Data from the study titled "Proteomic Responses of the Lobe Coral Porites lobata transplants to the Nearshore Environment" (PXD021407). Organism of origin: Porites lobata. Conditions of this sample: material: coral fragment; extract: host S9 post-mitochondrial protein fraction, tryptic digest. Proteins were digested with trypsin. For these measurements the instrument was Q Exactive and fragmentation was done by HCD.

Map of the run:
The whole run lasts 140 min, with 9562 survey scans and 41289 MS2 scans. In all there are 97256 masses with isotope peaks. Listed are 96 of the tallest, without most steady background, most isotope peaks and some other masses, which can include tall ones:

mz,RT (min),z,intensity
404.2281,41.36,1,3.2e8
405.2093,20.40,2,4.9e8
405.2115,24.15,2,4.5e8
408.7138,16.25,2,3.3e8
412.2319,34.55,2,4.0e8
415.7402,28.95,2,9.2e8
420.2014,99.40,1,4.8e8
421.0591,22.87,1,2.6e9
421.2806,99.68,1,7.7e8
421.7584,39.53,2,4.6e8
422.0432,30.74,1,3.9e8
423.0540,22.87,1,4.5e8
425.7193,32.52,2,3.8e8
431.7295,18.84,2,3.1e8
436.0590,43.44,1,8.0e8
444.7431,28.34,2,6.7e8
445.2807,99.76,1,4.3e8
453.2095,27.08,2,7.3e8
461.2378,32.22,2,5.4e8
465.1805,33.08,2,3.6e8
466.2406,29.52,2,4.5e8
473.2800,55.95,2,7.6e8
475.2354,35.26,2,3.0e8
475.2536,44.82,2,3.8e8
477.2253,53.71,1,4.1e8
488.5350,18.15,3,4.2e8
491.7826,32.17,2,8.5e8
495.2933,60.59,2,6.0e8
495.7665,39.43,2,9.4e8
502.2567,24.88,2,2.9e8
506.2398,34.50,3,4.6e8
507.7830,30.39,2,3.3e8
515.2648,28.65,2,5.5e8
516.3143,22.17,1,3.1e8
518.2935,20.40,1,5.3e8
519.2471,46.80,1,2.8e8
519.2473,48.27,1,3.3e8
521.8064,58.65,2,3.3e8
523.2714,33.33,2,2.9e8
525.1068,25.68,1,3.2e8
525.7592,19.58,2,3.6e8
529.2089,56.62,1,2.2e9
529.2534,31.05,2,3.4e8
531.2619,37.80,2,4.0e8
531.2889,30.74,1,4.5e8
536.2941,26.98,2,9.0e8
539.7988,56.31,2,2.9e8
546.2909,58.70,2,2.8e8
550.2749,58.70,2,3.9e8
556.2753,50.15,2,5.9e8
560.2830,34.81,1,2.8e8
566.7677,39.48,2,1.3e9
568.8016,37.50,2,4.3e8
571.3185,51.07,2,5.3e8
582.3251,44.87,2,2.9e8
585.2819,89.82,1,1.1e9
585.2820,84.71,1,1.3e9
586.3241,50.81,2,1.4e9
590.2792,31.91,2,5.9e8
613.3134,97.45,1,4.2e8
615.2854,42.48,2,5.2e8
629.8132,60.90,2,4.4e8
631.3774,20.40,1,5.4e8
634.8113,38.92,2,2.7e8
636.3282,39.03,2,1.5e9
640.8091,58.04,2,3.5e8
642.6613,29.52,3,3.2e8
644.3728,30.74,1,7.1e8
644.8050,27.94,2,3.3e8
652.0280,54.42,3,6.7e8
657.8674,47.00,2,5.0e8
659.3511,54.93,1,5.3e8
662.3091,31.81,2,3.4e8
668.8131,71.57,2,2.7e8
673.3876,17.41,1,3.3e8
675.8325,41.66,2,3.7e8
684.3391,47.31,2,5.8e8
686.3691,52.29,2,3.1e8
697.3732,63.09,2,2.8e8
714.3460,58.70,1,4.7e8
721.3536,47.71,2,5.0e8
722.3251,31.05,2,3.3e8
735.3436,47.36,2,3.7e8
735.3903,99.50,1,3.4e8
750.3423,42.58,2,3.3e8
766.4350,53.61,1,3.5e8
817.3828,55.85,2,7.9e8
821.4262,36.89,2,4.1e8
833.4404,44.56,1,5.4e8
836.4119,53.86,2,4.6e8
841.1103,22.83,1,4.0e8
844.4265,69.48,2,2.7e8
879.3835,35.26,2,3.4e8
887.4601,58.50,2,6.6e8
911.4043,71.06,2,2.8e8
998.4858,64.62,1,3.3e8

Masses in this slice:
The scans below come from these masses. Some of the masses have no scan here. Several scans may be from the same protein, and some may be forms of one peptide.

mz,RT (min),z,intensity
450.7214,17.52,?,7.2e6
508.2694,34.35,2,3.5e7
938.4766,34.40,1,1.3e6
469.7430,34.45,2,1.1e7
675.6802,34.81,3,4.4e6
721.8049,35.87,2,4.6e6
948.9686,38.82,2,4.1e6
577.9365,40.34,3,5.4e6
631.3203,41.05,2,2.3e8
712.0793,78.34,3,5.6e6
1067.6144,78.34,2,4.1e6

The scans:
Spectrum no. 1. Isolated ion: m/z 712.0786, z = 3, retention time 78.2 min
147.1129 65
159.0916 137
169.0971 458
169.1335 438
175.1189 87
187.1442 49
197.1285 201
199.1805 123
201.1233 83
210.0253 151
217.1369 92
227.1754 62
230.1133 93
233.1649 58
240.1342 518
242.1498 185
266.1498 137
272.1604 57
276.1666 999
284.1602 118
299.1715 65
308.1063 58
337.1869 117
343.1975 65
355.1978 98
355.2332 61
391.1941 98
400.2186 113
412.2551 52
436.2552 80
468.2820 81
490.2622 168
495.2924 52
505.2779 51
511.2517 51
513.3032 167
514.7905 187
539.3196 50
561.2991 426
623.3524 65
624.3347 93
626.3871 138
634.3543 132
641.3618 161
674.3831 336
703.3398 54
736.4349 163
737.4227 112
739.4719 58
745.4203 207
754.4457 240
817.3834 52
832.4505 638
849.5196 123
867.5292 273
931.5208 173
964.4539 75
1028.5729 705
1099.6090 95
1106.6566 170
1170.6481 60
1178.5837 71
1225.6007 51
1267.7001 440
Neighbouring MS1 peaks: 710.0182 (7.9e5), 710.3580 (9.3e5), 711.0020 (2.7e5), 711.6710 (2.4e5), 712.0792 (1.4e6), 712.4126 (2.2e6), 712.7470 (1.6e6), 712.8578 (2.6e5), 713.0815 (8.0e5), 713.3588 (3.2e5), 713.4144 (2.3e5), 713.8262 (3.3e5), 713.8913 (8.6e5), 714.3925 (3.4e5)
Matched peaks:
m/z 175.12: y1 +R
m/z 276.17: y2 +T
m/z 391.19: y3 +D
m/z 490.26: y4 +V
m/z 561.30: y5 +A
m/z 674.38: y6 +L
m/z 745.42: y7 +A
m/z 832.45: y8 +S
m/z 931.52: y9 +V
m/z 1028.57: y10 +P
m/z 514.79: y10++
m/z 1099.61: y11 +A
m/z 1170.65: y12 +A
m/z 1267.70: y13 +P
m/z 634.35: y13++
m/z 242.15: b2 +LQ
m/z 343.20: b3 +T
m/z 400.22: b4 +G
m/z 513.30: b5 +L
m/z 641.36: b6 +Q
m/z 754.45: b7 +L
m/z 867.53: b8 +I
m/z 1106.66: b11 +PAA
m/z 495.29: b5-H2O
m/z 623.35: b6-H2O
m/z 624.33: b6-NH3
m/z 736.43: b7-H2O
m/z 737.42: b7-NH3
m/z 849.52: b8-H2O
m/z 169.10: internal PA
m/z 169.13: internal PV-CO
m/z 197.13: internal PV
m/z 199.18: internal LI-CO
m/z 227.18: internal LI
m/z 230.11: internal QT
m/z 240.13: internal PAA
m/z 266.15: internal PVS-H2O
m/z 272.16: internal TGL
m/z 284.16: internal PVS
m/z 299.17: internal GLQ
m/z 337.19: internal PAAP
m/z 355.20: internal APVS
m/z 355.23: internal LQL
m/z 412.26: internal GLQL
m/z 436.26: internal PAAPV
m/z 468.28: internal PVSAL
m/z 539.32: internal PVSALA
Possible identities:
1) LQTGLQLIPAAPVSALAVDTR 99%
From: Lethal giant larvae (PLOB_00004736, A0ABN8NB81)

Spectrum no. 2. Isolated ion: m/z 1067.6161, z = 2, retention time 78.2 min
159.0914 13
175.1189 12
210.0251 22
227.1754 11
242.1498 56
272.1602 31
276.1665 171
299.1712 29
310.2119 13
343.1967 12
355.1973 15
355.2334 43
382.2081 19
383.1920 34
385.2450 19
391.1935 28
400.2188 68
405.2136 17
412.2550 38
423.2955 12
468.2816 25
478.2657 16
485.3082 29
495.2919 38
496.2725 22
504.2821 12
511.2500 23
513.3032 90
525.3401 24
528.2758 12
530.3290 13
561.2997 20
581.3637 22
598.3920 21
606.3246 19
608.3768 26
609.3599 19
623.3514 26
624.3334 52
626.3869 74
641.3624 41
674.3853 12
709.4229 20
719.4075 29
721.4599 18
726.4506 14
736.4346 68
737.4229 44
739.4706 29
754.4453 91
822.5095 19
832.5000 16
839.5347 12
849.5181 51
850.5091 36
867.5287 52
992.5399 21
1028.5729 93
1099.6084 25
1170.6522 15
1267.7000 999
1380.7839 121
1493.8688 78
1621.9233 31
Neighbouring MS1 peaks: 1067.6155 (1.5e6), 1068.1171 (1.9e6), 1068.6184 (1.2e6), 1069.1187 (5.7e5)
Same neutral mass as scan 1, at another charge and at about the same time. Shared peaks include scan 1's y2, y3, y5, y6, y10, y11, y12 and y13.
Matched peaks:
m/z 175.12: y1 +R
m/z 276.17: y2 +T
m/z 391.19: y3 +D
m/z 561.30: y5 +AV
m/z 674.39: y6 +L
m/z 1028.57: y10
m/z 1099.61: y11 +A
m/z 1170.65: y12 +A
m/z 1267.70: y13 +P
m/z 1380.78: y14 +I
m/z 1493.87: y15 +L
m/z 1621.92: y16 +Q
m/z 242.15: b2 +LQ
m/z 343.20: b3 +T
m/z 400.22: b4 +G
m/z 513.30: b5 +L
m/z 641.36: b6 +Q
m/z 754.45: b7 +L
m/z 867.53: b8 +I
m/z 382.21: b4-H2O
m/z 383.19: b4-NH3
m/z 495.29: b5-H2O
m/z 496.27: b5-NH3
m/z 623.35: b6-H2O
m/z 624.33: b6-NH3
m/z 736.43: b7-H2O
m/z 737.42: b7-NH3
m/z 849.52: b8-H2O
m/z 850.51: b8-NH3
m/z 485.31: a5
m/z 726.45: a7
m/z 839.53: a8
m/z 227.18: internal LI
m/z 272.16: internal TGL
m/z 299.17: internal GLQ
m/z 355.20: internal APVS
m/z 355.23: internal LQL
m/z 412.26: internal GLQL
m/z 468.28: internal PVSAL
Possible identities:
1) LQTGLQLIPAAPVSALAVDTR 98%
From: Lethal giant larvae (PLOB_00004736, A0ABN8NB81)

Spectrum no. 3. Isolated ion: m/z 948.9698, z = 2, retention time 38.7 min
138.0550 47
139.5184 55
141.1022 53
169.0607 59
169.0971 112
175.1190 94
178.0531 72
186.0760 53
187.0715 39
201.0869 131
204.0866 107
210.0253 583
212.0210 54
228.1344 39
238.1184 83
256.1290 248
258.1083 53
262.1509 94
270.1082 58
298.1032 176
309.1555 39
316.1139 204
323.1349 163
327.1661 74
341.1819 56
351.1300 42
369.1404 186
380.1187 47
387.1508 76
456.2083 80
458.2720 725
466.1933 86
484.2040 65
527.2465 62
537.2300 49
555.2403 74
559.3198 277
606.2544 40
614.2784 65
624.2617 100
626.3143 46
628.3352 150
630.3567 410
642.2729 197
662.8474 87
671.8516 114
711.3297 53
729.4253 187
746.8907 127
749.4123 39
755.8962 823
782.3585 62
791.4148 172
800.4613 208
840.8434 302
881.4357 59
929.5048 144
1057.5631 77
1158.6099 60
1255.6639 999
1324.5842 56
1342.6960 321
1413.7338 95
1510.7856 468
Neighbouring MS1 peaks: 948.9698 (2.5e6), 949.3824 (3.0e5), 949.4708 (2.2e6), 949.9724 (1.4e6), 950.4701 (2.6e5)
Matched peaks:
m/z 175.12: y1 +R
m/z 262.15: y2 +S
m/z 458.27: y4 +PV
m/z 559.32: y5 +T
m/z 630.36: y6 +A
m/z 729.43: y7 +V
m/z 800.46: y8 +A
m/z 929.50: y9 +E
m/z 1057.56: y10 +Q
m/z 1158.61: y11 +T
m/z 1255.66: y12 +P
m/z 628.34: y12++
m/z 1342.70: y13 +S
m/z 671.85: y13++
m/z 1413.73: y14 +A
m/z 1510.79: y15 +P
m/z 755.90: y15++
m/z 791.41: y16++ +A
m/z 187.07: b2 +EG
m/z 316.11: b3 +E
m/z 387.15: b4 +A
m/z 484.20: b5 +P
m/z 555.24: b6 +A
m/z 642.27: b7 +S
m/z 662.85: y13-H2O++
m/z 746.89: y15-H2O++
m/z 169.06: b2-H2O
m/z 298.10: b3-H2O
m/z 369.14: b4-H2O
m/z 466.19: b5-H2O
m/z 537.23: b6-H2O
m/z 624.26: b7-H2O
m/z 456.21: a5
m/z 527.25: a6
m/z 614.28: a7
m/z 141.10: internal AP-CO
m/z 169.10: internal AP
m/z 201.09: internal EA
m/z 238.12: internal PAS-H2O
m/z 256.13: internal PAS
m/z 258.11: internal QE
m/z 309.16: internal PTQ-H2O
m/z 327.17: internal PTQ
m/z 626.31: internal PTQEAV
Possible identities:
1) EGEAPASPTQEAVATPVSR 99%
From: Lethal giant larvae (PLOB_00004736, A0ABN8NB81)

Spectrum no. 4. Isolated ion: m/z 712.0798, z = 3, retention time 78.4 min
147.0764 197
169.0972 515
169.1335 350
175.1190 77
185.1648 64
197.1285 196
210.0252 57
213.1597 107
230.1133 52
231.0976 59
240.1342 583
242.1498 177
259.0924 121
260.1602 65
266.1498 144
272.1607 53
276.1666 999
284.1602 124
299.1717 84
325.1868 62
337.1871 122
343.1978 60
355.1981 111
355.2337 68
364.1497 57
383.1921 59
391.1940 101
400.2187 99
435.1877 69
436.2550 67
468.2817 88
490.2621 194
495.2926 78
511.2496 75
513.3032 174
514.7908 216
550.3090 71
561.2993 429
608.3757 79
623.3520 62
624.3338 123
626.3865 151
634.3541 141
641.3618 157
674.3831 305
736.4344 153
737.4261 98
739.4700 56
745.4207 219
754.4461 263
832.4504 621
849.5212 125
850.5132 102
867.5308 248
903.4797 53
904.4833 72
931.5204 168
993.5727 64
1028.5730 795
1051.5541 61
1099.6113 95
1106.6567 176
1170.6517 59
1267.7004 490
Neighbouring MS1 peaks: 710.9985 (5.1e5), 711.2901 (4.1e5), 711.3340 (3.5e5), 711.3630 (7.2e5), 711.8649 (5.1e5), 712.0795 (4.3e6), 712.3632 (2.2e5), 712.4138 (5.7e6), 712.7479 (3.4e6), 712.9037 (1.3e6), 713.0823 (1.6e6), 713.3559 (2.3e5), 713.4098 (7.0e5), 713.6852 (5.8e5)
Same neutral mass as scan 2, in a different charge state and at about the same time. The peaks in common include scan 2's y2, y3, y5, y6, y10, y11, y12 and y13.
Matched peaks:
m/z 175.12: y1 +R
m/z 276.17: y2 +T
m/z 391.19: y3 +D
m/z 490.26: y4 +V
m/z 561.30: y5 +A
m/z 674.38: y6 +L
m/z 745.42: y7 +A
m/z 832.45: y8 +S
m/z 931.52: y9 +V
m/z 1028.57: y10 +P
m/z 514.79: y10++
m/z 1099.61: y11 +A
m/z 550.31: y11++
m/z 1170.65: y12 +A
m/z 1267.70: y13 +P
m/z 634.35: y13++
m/z 242.15: b2 +LQ
m/z 343.20: b3 +T
m/z 400.22: b4 +G
m/z 513.30: b5 +L
m/z 641.36: b6 +Q
m/z 754.45: b7 +L
m/z 867.53: b8 +I
m/z 1106.66: b11 +PAA
m/z 325.19: b3-H2O
m/z 383.19: b4-NH3
m/z 495.29: b5-H2O
m/z 623.35: b6-H2O
m/z 624.33: b6-NH3
m/z 736.43: b7-H2O
m/z 737.43: b7-NH3
m/z 849.52: b8-H2O
m/z 169.10: internal PA
m/z 169.13: internal PV-CO
m/z 197.13: internal PV
m/z 230.11: internal QT
m/z 240.13: internal PAA
m/z 266.15: internal PVS-H2O
m/z 272.16: internal TGL
m/z 284.16: internal PVS
m/z 299.17: internal GLQ
m/z 337.19: internal PAAP
m/z 355.20: internal APVS
m/z 355.23: internal LQL
m/z 436.26: internal PAAPV
m/z 468.28: internal PVSAL
Possible identities:
1) LQTGLQLIPAAPVSALAVDTR 99%
From: Lethal giant larvae (PLOB_00004736, A0ABN8NB81)

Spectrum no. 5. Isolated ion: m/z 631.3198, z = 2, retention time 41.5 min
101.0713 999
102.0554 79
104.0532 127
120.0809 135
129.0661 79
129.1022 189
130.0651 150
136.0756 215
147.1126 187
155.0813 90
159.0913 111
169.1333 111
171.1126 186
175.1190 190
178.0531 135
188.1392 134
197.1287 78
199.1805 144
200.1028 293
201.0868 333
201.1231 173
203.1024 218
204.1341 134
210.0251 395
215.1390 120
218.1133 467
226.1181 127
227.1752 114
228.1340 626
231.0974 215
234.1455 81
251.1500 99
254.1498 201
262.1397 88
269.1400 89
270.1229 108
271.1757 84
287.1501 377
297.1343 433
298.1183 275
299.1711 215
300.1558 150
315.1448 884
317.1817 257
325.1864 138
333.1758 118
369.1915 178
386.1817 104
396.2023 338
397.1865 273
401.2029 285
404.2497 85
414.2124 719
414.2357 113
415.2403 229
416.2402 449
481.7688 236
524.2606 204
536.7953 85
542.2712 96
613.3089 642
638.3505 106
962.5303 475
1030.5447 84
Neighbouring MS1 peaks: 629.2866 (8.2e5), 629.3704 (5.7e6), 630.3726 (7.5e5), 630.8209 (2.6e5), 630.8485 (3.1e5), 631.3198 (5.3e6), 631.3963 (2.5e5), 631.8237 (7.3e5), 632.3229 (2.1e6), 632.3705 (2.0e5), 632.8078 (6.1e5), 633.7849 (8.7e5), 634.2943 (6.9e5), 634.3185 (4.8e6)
Matched peaks: no ion series assigned
Possible identities: unknown

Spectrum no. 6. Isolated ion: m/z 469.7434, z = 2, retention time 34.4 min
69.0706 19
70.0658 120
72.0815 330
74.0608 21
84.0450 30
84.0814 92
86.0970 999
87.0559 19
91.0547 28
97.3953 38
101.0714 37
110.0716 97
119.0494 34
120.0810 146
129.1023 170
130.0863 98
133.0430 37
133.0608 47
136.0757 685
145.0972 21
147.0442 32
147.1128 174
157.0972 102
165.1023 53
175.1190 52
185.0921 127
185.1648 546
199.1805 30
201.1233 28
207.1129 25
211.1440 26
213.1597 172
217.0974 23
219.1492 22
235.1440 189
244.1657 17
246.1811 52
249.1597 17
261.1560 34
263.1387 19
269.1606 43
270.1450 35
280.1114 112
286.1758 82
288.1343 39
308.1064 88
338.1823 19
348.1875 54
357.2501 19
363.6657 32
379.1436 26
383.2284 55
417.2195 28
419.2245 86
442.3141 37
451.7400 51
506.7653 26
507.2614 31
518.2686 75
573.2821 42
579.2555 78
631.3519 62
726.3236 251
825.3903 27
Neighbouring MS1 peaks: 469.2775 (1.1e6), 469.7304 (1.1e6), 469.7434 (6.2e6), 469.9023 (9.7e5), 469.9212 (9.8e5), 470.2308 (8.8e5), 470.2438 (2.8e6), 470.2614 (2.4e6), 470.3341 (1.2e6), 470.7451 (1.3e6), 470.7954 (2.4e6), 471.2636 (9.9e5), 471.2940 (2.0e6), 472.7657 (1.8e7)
Matched peaks:
m/z 147.11: y1 +K
m/z 261.16: y2 +N
m/z 348.19: y3 +S
m/z 419.22: y4 +A
m/z 579.26: y5 +C(cam)
m/z 726.32: y6 +F
m/z 363.67: y6++
m/z 825.39: y7 +V
m/z 213.16: b2 +IV
m/z 129.10: y1-H2O
m/z 130.09: y1-NH3
m/z 573.28: b5-H2O
m/z 185.16: a2
m/z 280.11: internal FC(cam)-CO
m/z 308.11: internal FC(cam)
m/z 379.14: internal FC(cam)A
m/z 72.08: imm. V
m/z 84.08: imm. K-NH3
m/z 86.10: imm. L/I
m/z 87.06: imm. N
m/z 120.08: imm. F
m/z 133.04: imm. C(cam)
Possible identities:
1) IVFC(cam)ASNK 99%
From: Lethal giant larvae (PLOB_00004736, A0ABN8NB81)

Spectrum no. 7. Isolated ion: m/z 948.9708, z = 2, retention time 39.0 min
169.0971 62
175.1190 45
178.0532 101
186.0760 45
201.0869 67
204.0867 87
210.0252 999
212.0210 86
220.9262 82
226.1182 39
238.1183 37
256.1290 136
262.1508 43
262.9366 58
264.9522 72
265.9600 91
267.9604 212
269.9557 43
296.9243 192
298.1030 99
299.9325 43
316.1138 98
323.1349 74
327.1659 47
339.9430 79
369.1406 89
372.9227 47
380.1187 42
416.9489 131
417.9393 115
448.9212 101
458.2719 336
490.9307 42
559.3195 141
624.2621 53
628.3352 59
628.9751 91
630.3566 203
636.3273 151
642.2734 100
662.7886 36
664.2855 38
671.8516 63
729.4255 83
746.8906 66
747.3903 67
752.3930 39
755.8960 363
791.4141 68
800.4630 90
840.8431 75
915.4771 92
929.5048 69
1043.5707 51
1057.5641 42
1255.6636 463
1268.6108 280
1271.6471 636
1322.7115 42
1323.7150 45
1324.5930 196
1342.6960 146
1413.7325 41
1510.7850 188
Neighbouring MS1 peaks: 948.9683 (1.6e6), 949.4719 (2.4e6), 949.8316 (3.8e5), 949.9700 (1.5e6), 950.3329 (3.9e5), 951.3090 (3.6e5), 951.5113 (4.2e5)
Same precursor as scan 3 and at about the same time. The peaks in common include scan 3's y12, y12++, y13, y13++, y14, y15, y15++ and y16++.
Matched peaks:
m/z 175.12: y1 +R
m/z 262.15: y2 +S
m/z 458.27: y4 +PV
m/z 559.32: y5 +T
m/z 630.36: y6 +A
m/z 729.43: y7 +V
m/z 800.46: y8 +A
m/z 929.50: y9 +E
m/z 1057.56: y10 +Q
m/z 1255.66: y12 +PT
m/z 628.34: y12++
m/z 1342.70: y13 +S
m/z 671.85: y13++
m/z 1413.73: y14 +A
m/z 1510.79: y15 +P
m/z 755.90: y15++
m/z 791.41: y16++ +A
m/z 316.11: b3 +EGE
m/z 642.27: b7
m/z 746.89: y15-H2O++
m/z 747.39: y15-NH3++
m/z 298.10: b3-H2O
m/z 369.14: b4-H2O
m/z 624.26: b7-H2O
m/z 238.12: internal PAS-H2O
m/z 256.13: internal PAS
m/z 327.17: internal PTQ
Possible identities:
1) EGEAPASPTQEAVATPVSR 99%
From: Lethal giant larvae (PLOB_00004736, A0ABN8NB81)

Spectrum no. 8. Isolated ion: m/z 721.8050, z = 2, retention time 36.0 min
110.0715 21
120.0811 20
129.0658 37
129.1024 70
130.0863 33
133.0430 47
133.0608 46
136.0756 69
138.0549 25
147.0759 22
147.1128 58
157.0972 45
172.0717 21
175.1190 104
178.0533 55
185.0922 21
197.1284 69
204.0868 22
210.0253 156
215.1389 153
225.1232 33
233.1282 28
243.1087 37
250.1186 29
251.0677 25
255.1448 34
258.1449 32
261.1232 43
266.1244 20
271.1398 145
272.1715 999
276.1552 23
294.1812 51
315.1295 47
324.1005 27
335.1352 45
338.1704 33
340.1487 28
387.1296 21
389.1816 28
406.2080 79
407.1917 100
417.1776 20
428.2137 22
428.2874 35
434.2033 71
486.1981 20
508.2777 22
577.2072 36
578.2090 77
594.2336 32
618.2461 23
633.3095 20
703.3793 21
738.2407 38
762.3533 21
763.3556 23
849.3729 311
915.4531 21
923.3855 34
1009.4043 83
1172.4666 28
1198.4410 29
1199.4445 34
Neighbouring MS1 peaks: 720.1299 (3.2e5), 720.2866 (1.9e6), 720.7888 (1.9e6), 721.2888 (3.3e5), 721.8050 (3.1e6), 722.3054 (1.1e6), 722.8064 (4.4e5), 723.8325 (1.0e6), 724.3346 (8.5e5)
Matched peaks:
m/z 175.12: y1 +R
m/z 272.17: y2 +P
m/z 849.37: y7
m/z 1009.40: y8 +C(cam)
m/z 1172.47: y9 +Y
m/z 157.10: b2 +VG
m/z 271.14: b3 +N
m/z 434.20: b4 +Y
m/z 594.23: b5 +C(cam)
m/z 255.14: y2-NH3
m/z 417.18: b4-NH3
m/z 577.21: b5-NH3
m/z 129.10: a2
m/z 406.21: a4
m/z 172.07: internal GN
m/z 233.13: internal PY-CO
m/z 261.12: internal PY
m/z 324.10: internal YC(cam)
m/z 335.14: internal GNY
m/z 578.21: internal PYSDD
m/z 133.04: imm. C(cam)
m/z 136.08: imm. Y
Possible identities:
1) VGNYC(cam)PYSDDPR 99%
From: Lethal giant larvae (PLOB_00004736, A0ABN8NB81)

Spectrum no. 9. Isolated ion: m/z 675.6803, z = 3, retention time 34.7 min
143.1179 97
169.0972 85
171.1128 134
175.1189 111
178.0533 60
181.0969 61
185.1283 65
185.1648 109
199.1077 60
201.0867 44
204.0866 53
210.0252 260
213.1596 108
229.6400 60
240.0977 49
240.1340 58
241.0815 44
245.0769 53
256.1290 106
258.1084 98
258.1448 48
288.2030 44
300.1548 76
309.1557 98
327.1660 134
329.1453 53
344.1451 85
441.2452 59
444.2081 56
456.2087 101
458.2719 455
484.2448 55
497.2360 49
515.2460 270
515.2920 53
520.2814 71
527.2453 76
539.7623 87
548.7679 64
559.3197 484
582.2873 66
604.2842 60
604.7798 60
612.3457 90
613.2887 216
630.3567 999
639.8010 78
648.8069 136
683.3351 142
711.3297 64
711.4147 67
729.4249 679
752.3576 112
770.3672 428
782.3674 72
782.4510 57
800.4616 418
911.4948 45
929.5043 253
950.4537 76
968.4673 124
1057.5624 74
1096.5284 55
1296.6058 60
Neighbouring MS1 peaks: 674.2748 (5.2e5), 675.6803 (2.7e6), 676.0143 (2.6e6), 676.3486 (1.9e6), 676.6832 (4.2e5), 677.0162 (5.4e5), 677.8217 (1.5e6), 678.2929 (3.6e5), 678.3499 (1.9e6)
Compared with scan 7, this peptide measures about 128.09 Da heavier. Recurring here: scan 7's y1, y4, y5, y6, y7, y8, y9 and y10. Moved by the same mass: that scan's b3 to 444.21 (b4 here), b7 to 770.37 (b8 here).
Matched peaks:
m/z 175.12: y1 +R
m/z 458.27: y4 +PVS
m/z 229.64: y4++
m/z 559.32: y5 +T
m/z 630.36: y6 +A
m/z 729.42: y7 +V
m/z 800.46: y8 +A
m/z 929.50: y9 +E
m/z 1057.56: y10 +Q
m/z 258.14: b2 +KE
m/z 444.21: b4 +GE
m/z 515.25: b5 +A
m/z 683.34: b7 +PA
m/z 770.37: b8 +S
m/z 968.47: b10 +PT
m/z 1096.53: b11 +Q
m/z 548.77: b11++
m/z 613.29: b12++ +E
m/z 1296.61: b13 +A
m/z 648.81: b13++
m/z 441.25: y4-NH3
m/z 612.35: y6-H2O
m/z 711.41: y7-H2O
m/z 782.45: y8-H2O
m/z 911.49: y9-H2O
m/z 520.28: y10-H2O++
m/z 240.13: b2-H2O
m/z 497.24: b5-H2O
m/z 752.36: b8-H2O
m/z 950.45: b10-H2O
m/z 539.76: b11-H2O++
m/z 604.28: b12-H2O++
m/z 604.78: b12-NH3++
m/z 639.80: b13-H2O++
m/z 143.12: internal AV-CO
m/z 169.10: internal AP
m/z 171.11: internal AV
m/z 181.10: internal PT-H2O
m/z 199.11: internal PT
m/z 201.09: internal EA
m/z 240.10: internal QE-H2O
m/z 256.13: internal PAS
m/z 258.11: internal QE
m/z 300.15: internal EAV
m/z 309.16: internal PTQ-H2O
m/z 327.17: internal PTQ
m/z 329.15: internal QEA
m/z 456.21: internal PTQE
m/z 527.25: internal PTQEA
m/z 582.29: internal PASPTQ
Possible identities:
1) KEGEAPASPTQEAVATPVSR 99%
From: Lethal giant larvae (PLOB_00004736, A0ABN8NB81)

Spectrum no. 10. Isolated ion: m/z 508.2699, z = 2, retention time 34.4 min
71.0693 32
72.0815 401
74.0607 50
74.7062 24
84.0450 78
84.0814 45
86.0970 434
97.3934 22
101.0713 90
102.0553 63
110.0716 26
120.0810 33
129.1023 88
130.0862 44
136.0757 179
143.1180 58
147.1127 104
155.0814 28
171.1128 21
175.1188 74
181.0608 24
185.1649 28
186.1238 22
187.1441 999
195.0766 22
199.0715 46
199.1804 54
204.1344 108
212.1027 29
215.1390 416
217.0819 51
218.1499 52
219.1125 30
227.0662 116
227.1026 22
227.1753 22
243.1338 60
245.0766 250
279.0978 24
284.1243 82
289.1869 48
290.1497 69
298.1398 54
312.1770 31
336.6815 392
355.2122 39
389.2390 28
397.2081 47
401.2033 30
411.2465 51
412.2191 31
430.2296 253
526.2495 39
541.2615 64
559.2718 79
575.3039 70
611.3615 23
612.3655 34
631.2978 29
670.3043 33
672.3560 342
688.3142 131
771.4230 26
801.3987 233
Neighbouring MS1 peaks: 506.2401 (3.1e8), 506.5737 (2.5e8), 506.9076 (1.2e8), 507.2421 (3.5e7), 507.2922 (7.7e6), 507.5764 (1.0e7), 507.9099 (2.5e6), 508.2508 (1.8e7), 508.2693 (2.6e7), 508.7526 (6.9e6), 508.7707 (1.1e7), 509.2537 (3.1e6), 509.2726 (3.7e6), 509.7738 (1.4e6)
Matched peaks:
m/z 147.11: y1 +K
m/z 204.13: y2 +G
m/z 430.23: y4 +PE
m/z 559.27: y5 +E
m/z 688.31: y6 +E
m/z 801.40: y7 +I
m/z 401.20: y7++
m/z 215.14: b2 +TL
m/z 129.10: y1-H2O
m/z 130.09: y1-NH3
m/z 186.12: y2-H2O
m/z 412.22: y4-H2O
m/z 541.26: y5-H2O
m/z 670.30: y6-H2O
m/z 74.06: a1
m/z 187.14: a2
m/z 199.18: internal LI-CO
m/z 227.10: internal EP
m/z 227.18: internal LI
m/z 243.13: internal IE
m/z 284.12: internal PEG
m/z 84.05: imm. E-H2O
m/z 84.08: imm. K-NH3
m/z 86.10: imm. L/I
m/z 102.06: imm. E
Possible identities:
1) TLIEEPEGK 99%
From: Lethal giant larvae (PLOB_00004736, A0ABN8NB81)
Looks chimeric with: EDVPGELEK (2+, m/z 508.25): b2 245.08, y3 389.24, y5 575.30, y6 672.36, y7 771.42

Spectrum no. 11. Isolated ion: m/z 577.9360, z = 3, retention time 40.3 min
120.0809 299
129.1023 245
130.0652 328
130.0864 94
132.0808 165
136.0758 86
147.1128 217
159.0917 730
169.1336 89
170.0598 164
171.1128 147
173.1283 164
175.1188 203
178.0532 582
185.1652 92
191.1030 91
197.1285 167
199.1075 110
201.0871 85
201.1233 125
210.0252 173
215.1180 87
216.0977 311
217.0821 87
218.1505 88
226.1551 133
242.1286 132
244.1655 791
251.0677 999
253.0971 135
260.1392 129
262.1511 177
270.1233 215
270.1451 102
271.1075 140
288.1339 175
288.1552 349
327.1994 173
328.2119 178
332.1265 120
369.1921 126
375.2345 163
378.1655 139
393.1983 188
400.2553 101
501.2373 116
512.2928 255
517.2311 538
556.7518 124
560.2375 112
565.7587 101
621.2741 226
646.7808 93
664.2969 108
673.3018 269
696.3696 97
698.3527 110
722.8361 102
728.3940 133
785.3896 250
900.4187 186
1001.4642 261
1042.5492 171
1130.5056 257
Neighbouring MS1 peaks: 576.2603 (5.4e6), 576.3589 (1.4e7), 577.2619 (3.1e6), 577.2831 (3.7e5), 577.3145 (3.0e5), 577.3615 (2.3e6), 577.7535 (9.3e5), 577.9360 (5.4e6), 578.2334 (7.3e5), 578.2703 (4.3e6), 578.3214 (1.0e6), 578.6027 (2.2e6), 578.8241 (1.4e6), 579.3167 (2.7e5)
Matched peaks:
m/z 175.12: y1 +R
m/z 262.15: y2 +S
m/z 375.23: y3 +L
m/z 512.29: y4 +H
m/z 698.35: y6 +GE
m/z 785.39: y7 +S
m/z 393.20: y7++
m/z 900.42: y8 +D
m/z 1001.46: y9 +T
m/z 501.24: y9++
m/z 1130.51: y10 +E
m/z 565.76: y10++
m/z 673.30: y12++ +SQ
m/z 722.84: y13++ +V
m/z 288.13: b2 +WT
m/z 556.75: y10-H2O++
m/z 621.27: y11-NH3++
m/z 664.30: y12-H2O++
m/z 270.12: b2-H2O
m/z 369.19: b3-H2O
m/z 260.14: a2
m/z 270.15: internal TVS-H2O
m/z 288.16: internal TVS
m/z 159.09: imm. W
Possible identities:
1) WTVSQETDSGEHLSR 99%
From: Lethal giant larvae (PLOB_00004736, A0ABN8NB81)

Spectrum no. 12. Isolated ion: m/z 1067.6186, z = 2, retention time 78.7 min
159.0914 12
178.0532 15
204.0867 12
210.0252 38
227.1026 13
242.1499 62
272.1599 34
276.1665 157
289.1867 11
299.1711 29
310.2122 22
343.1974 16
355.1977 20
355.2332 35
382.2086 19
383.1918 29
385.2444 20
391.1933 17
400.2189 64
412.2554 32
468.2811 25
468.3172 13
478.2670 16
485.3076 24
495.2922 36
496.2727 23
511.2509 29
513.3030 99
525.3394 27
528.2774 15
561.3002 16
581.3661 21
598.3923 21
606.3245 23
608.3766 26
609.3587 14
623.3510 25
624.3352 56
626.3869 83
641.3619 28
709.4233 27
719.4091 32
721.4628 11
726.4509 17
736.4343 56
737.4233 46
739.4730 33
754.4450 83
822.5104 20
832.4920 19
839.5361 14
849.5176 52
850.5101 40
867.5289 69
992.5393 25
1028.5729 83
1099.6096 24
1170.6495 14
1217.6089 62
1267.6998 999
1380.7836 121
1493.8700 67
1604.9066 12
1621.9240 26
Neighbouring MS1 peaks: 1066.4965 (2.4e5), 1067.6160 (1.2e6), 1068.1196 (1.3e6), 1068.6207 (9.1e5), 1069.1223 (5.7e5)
Same precursor as scan 2 and at about the same time. Shared peaks include that scan's y5, y10, y11, y12, y13, y14, y15 and y16.
Matched peaks:
m/z 276.17: y2 +TR
m/z 391.19: y3 +D
m/z 561.30: y5 +AV
m/z 1028.57: y10
m/z 1099.61: y11 +A
m/z 1170.65: y12 +A
m/z 1267.70: y13 +P
m/z 1380.78: y14 +I
m/z 1493.87: y15 +L
m/z 1621.92: y16 +Q
m/z 242.15: b2 +LQ
m/z 343.20: b3 +T
m/z 400.22: b4 +G
m/z 513.30: b5 +L
m/z 641.36: b6 +Q
m/z 754.45: b7 +L
m/z 867.53: b8 +I
m/z 1604.91: y16-NH3
m/z 382.21: b4-H2O
m/z 383.19: b4-NH3
m/z 495.29: b5-H2O
m/z 496.27: b5-NH3
m/z 623.35: b6-H2O
m/z 624.34: b6-NH3
m/z 736.43: b7-H2O
m/z 737.42: b7-NH3
m/z 849.52: b8-H2O
m/z 850.51: b8-NH3
m/z 485.31: a5
m/z 726.45: a7
m/z 839.54: a8
m/z 272.16: internal TGL
m/z 299.17: internal GLQ
m/z 355.20: internal APVS
m/z 355.23: internal LQL
m/z 412.26: internal GLQL
m/z 468.28: internal PVSAL
m/z 468.32: internal LQLI
Possible identities:
1) LQTGLQLIPAAPVSALAVDTR 98%
From: Lethal giant larvae (PLOB_00004736, A0ABN8NB81)

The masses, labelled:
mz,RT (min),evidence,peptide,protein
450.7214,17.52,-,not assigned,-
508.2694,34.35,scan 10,TLIEEPEGK,Lethal giant larvae (A0ABN8NB81)
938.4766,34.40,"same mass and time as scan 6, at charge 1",IVFC(cam)ASNK,Lethal giant larvae (A0ABN8NB81)
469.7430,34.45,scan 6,IVFC(cam)ASNK,Lethal giant larvae (A0ABN8NB81)
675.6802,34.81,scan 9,KEGEAPASPTQEAVATPVSR,Lethal giant larvae (A0ABN8NB81)
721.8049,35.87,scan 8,VGNYC(cam)PYSDDPR,Lethal giant larvae (A0ABN8NB81)
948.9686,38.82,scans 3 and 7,EGEAPASPTQEAVATPVSR,Lethal giant larvae (A0ABN8NB81)
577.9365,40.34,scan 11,WTVSQETDSGEHLSR,Lethal giant larvae (A0ABN8NB81)
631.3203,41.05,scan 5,not assigned,-
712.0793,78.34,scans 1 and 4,LQTGLQLIPAAPVSALAVDTR,Lethal giant larvae (A0ABN8NB81)
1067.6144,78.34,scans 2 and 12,LQTGLQLIPAAPVSALAVDTR,Lethal giant larvae (A0ABN8NB81)

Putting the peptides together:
- Scans 1, 2, 3, 4, 6, 7, 8, 9, 10, 11 and 12: 7 peptides of Lethal giant larvae (PLOB_00004736, A0ABN8NB81). These scans cover residues 429-437, 496-507, 513-520, 582-602, 629-643 and 672-691 of its 1138 residues.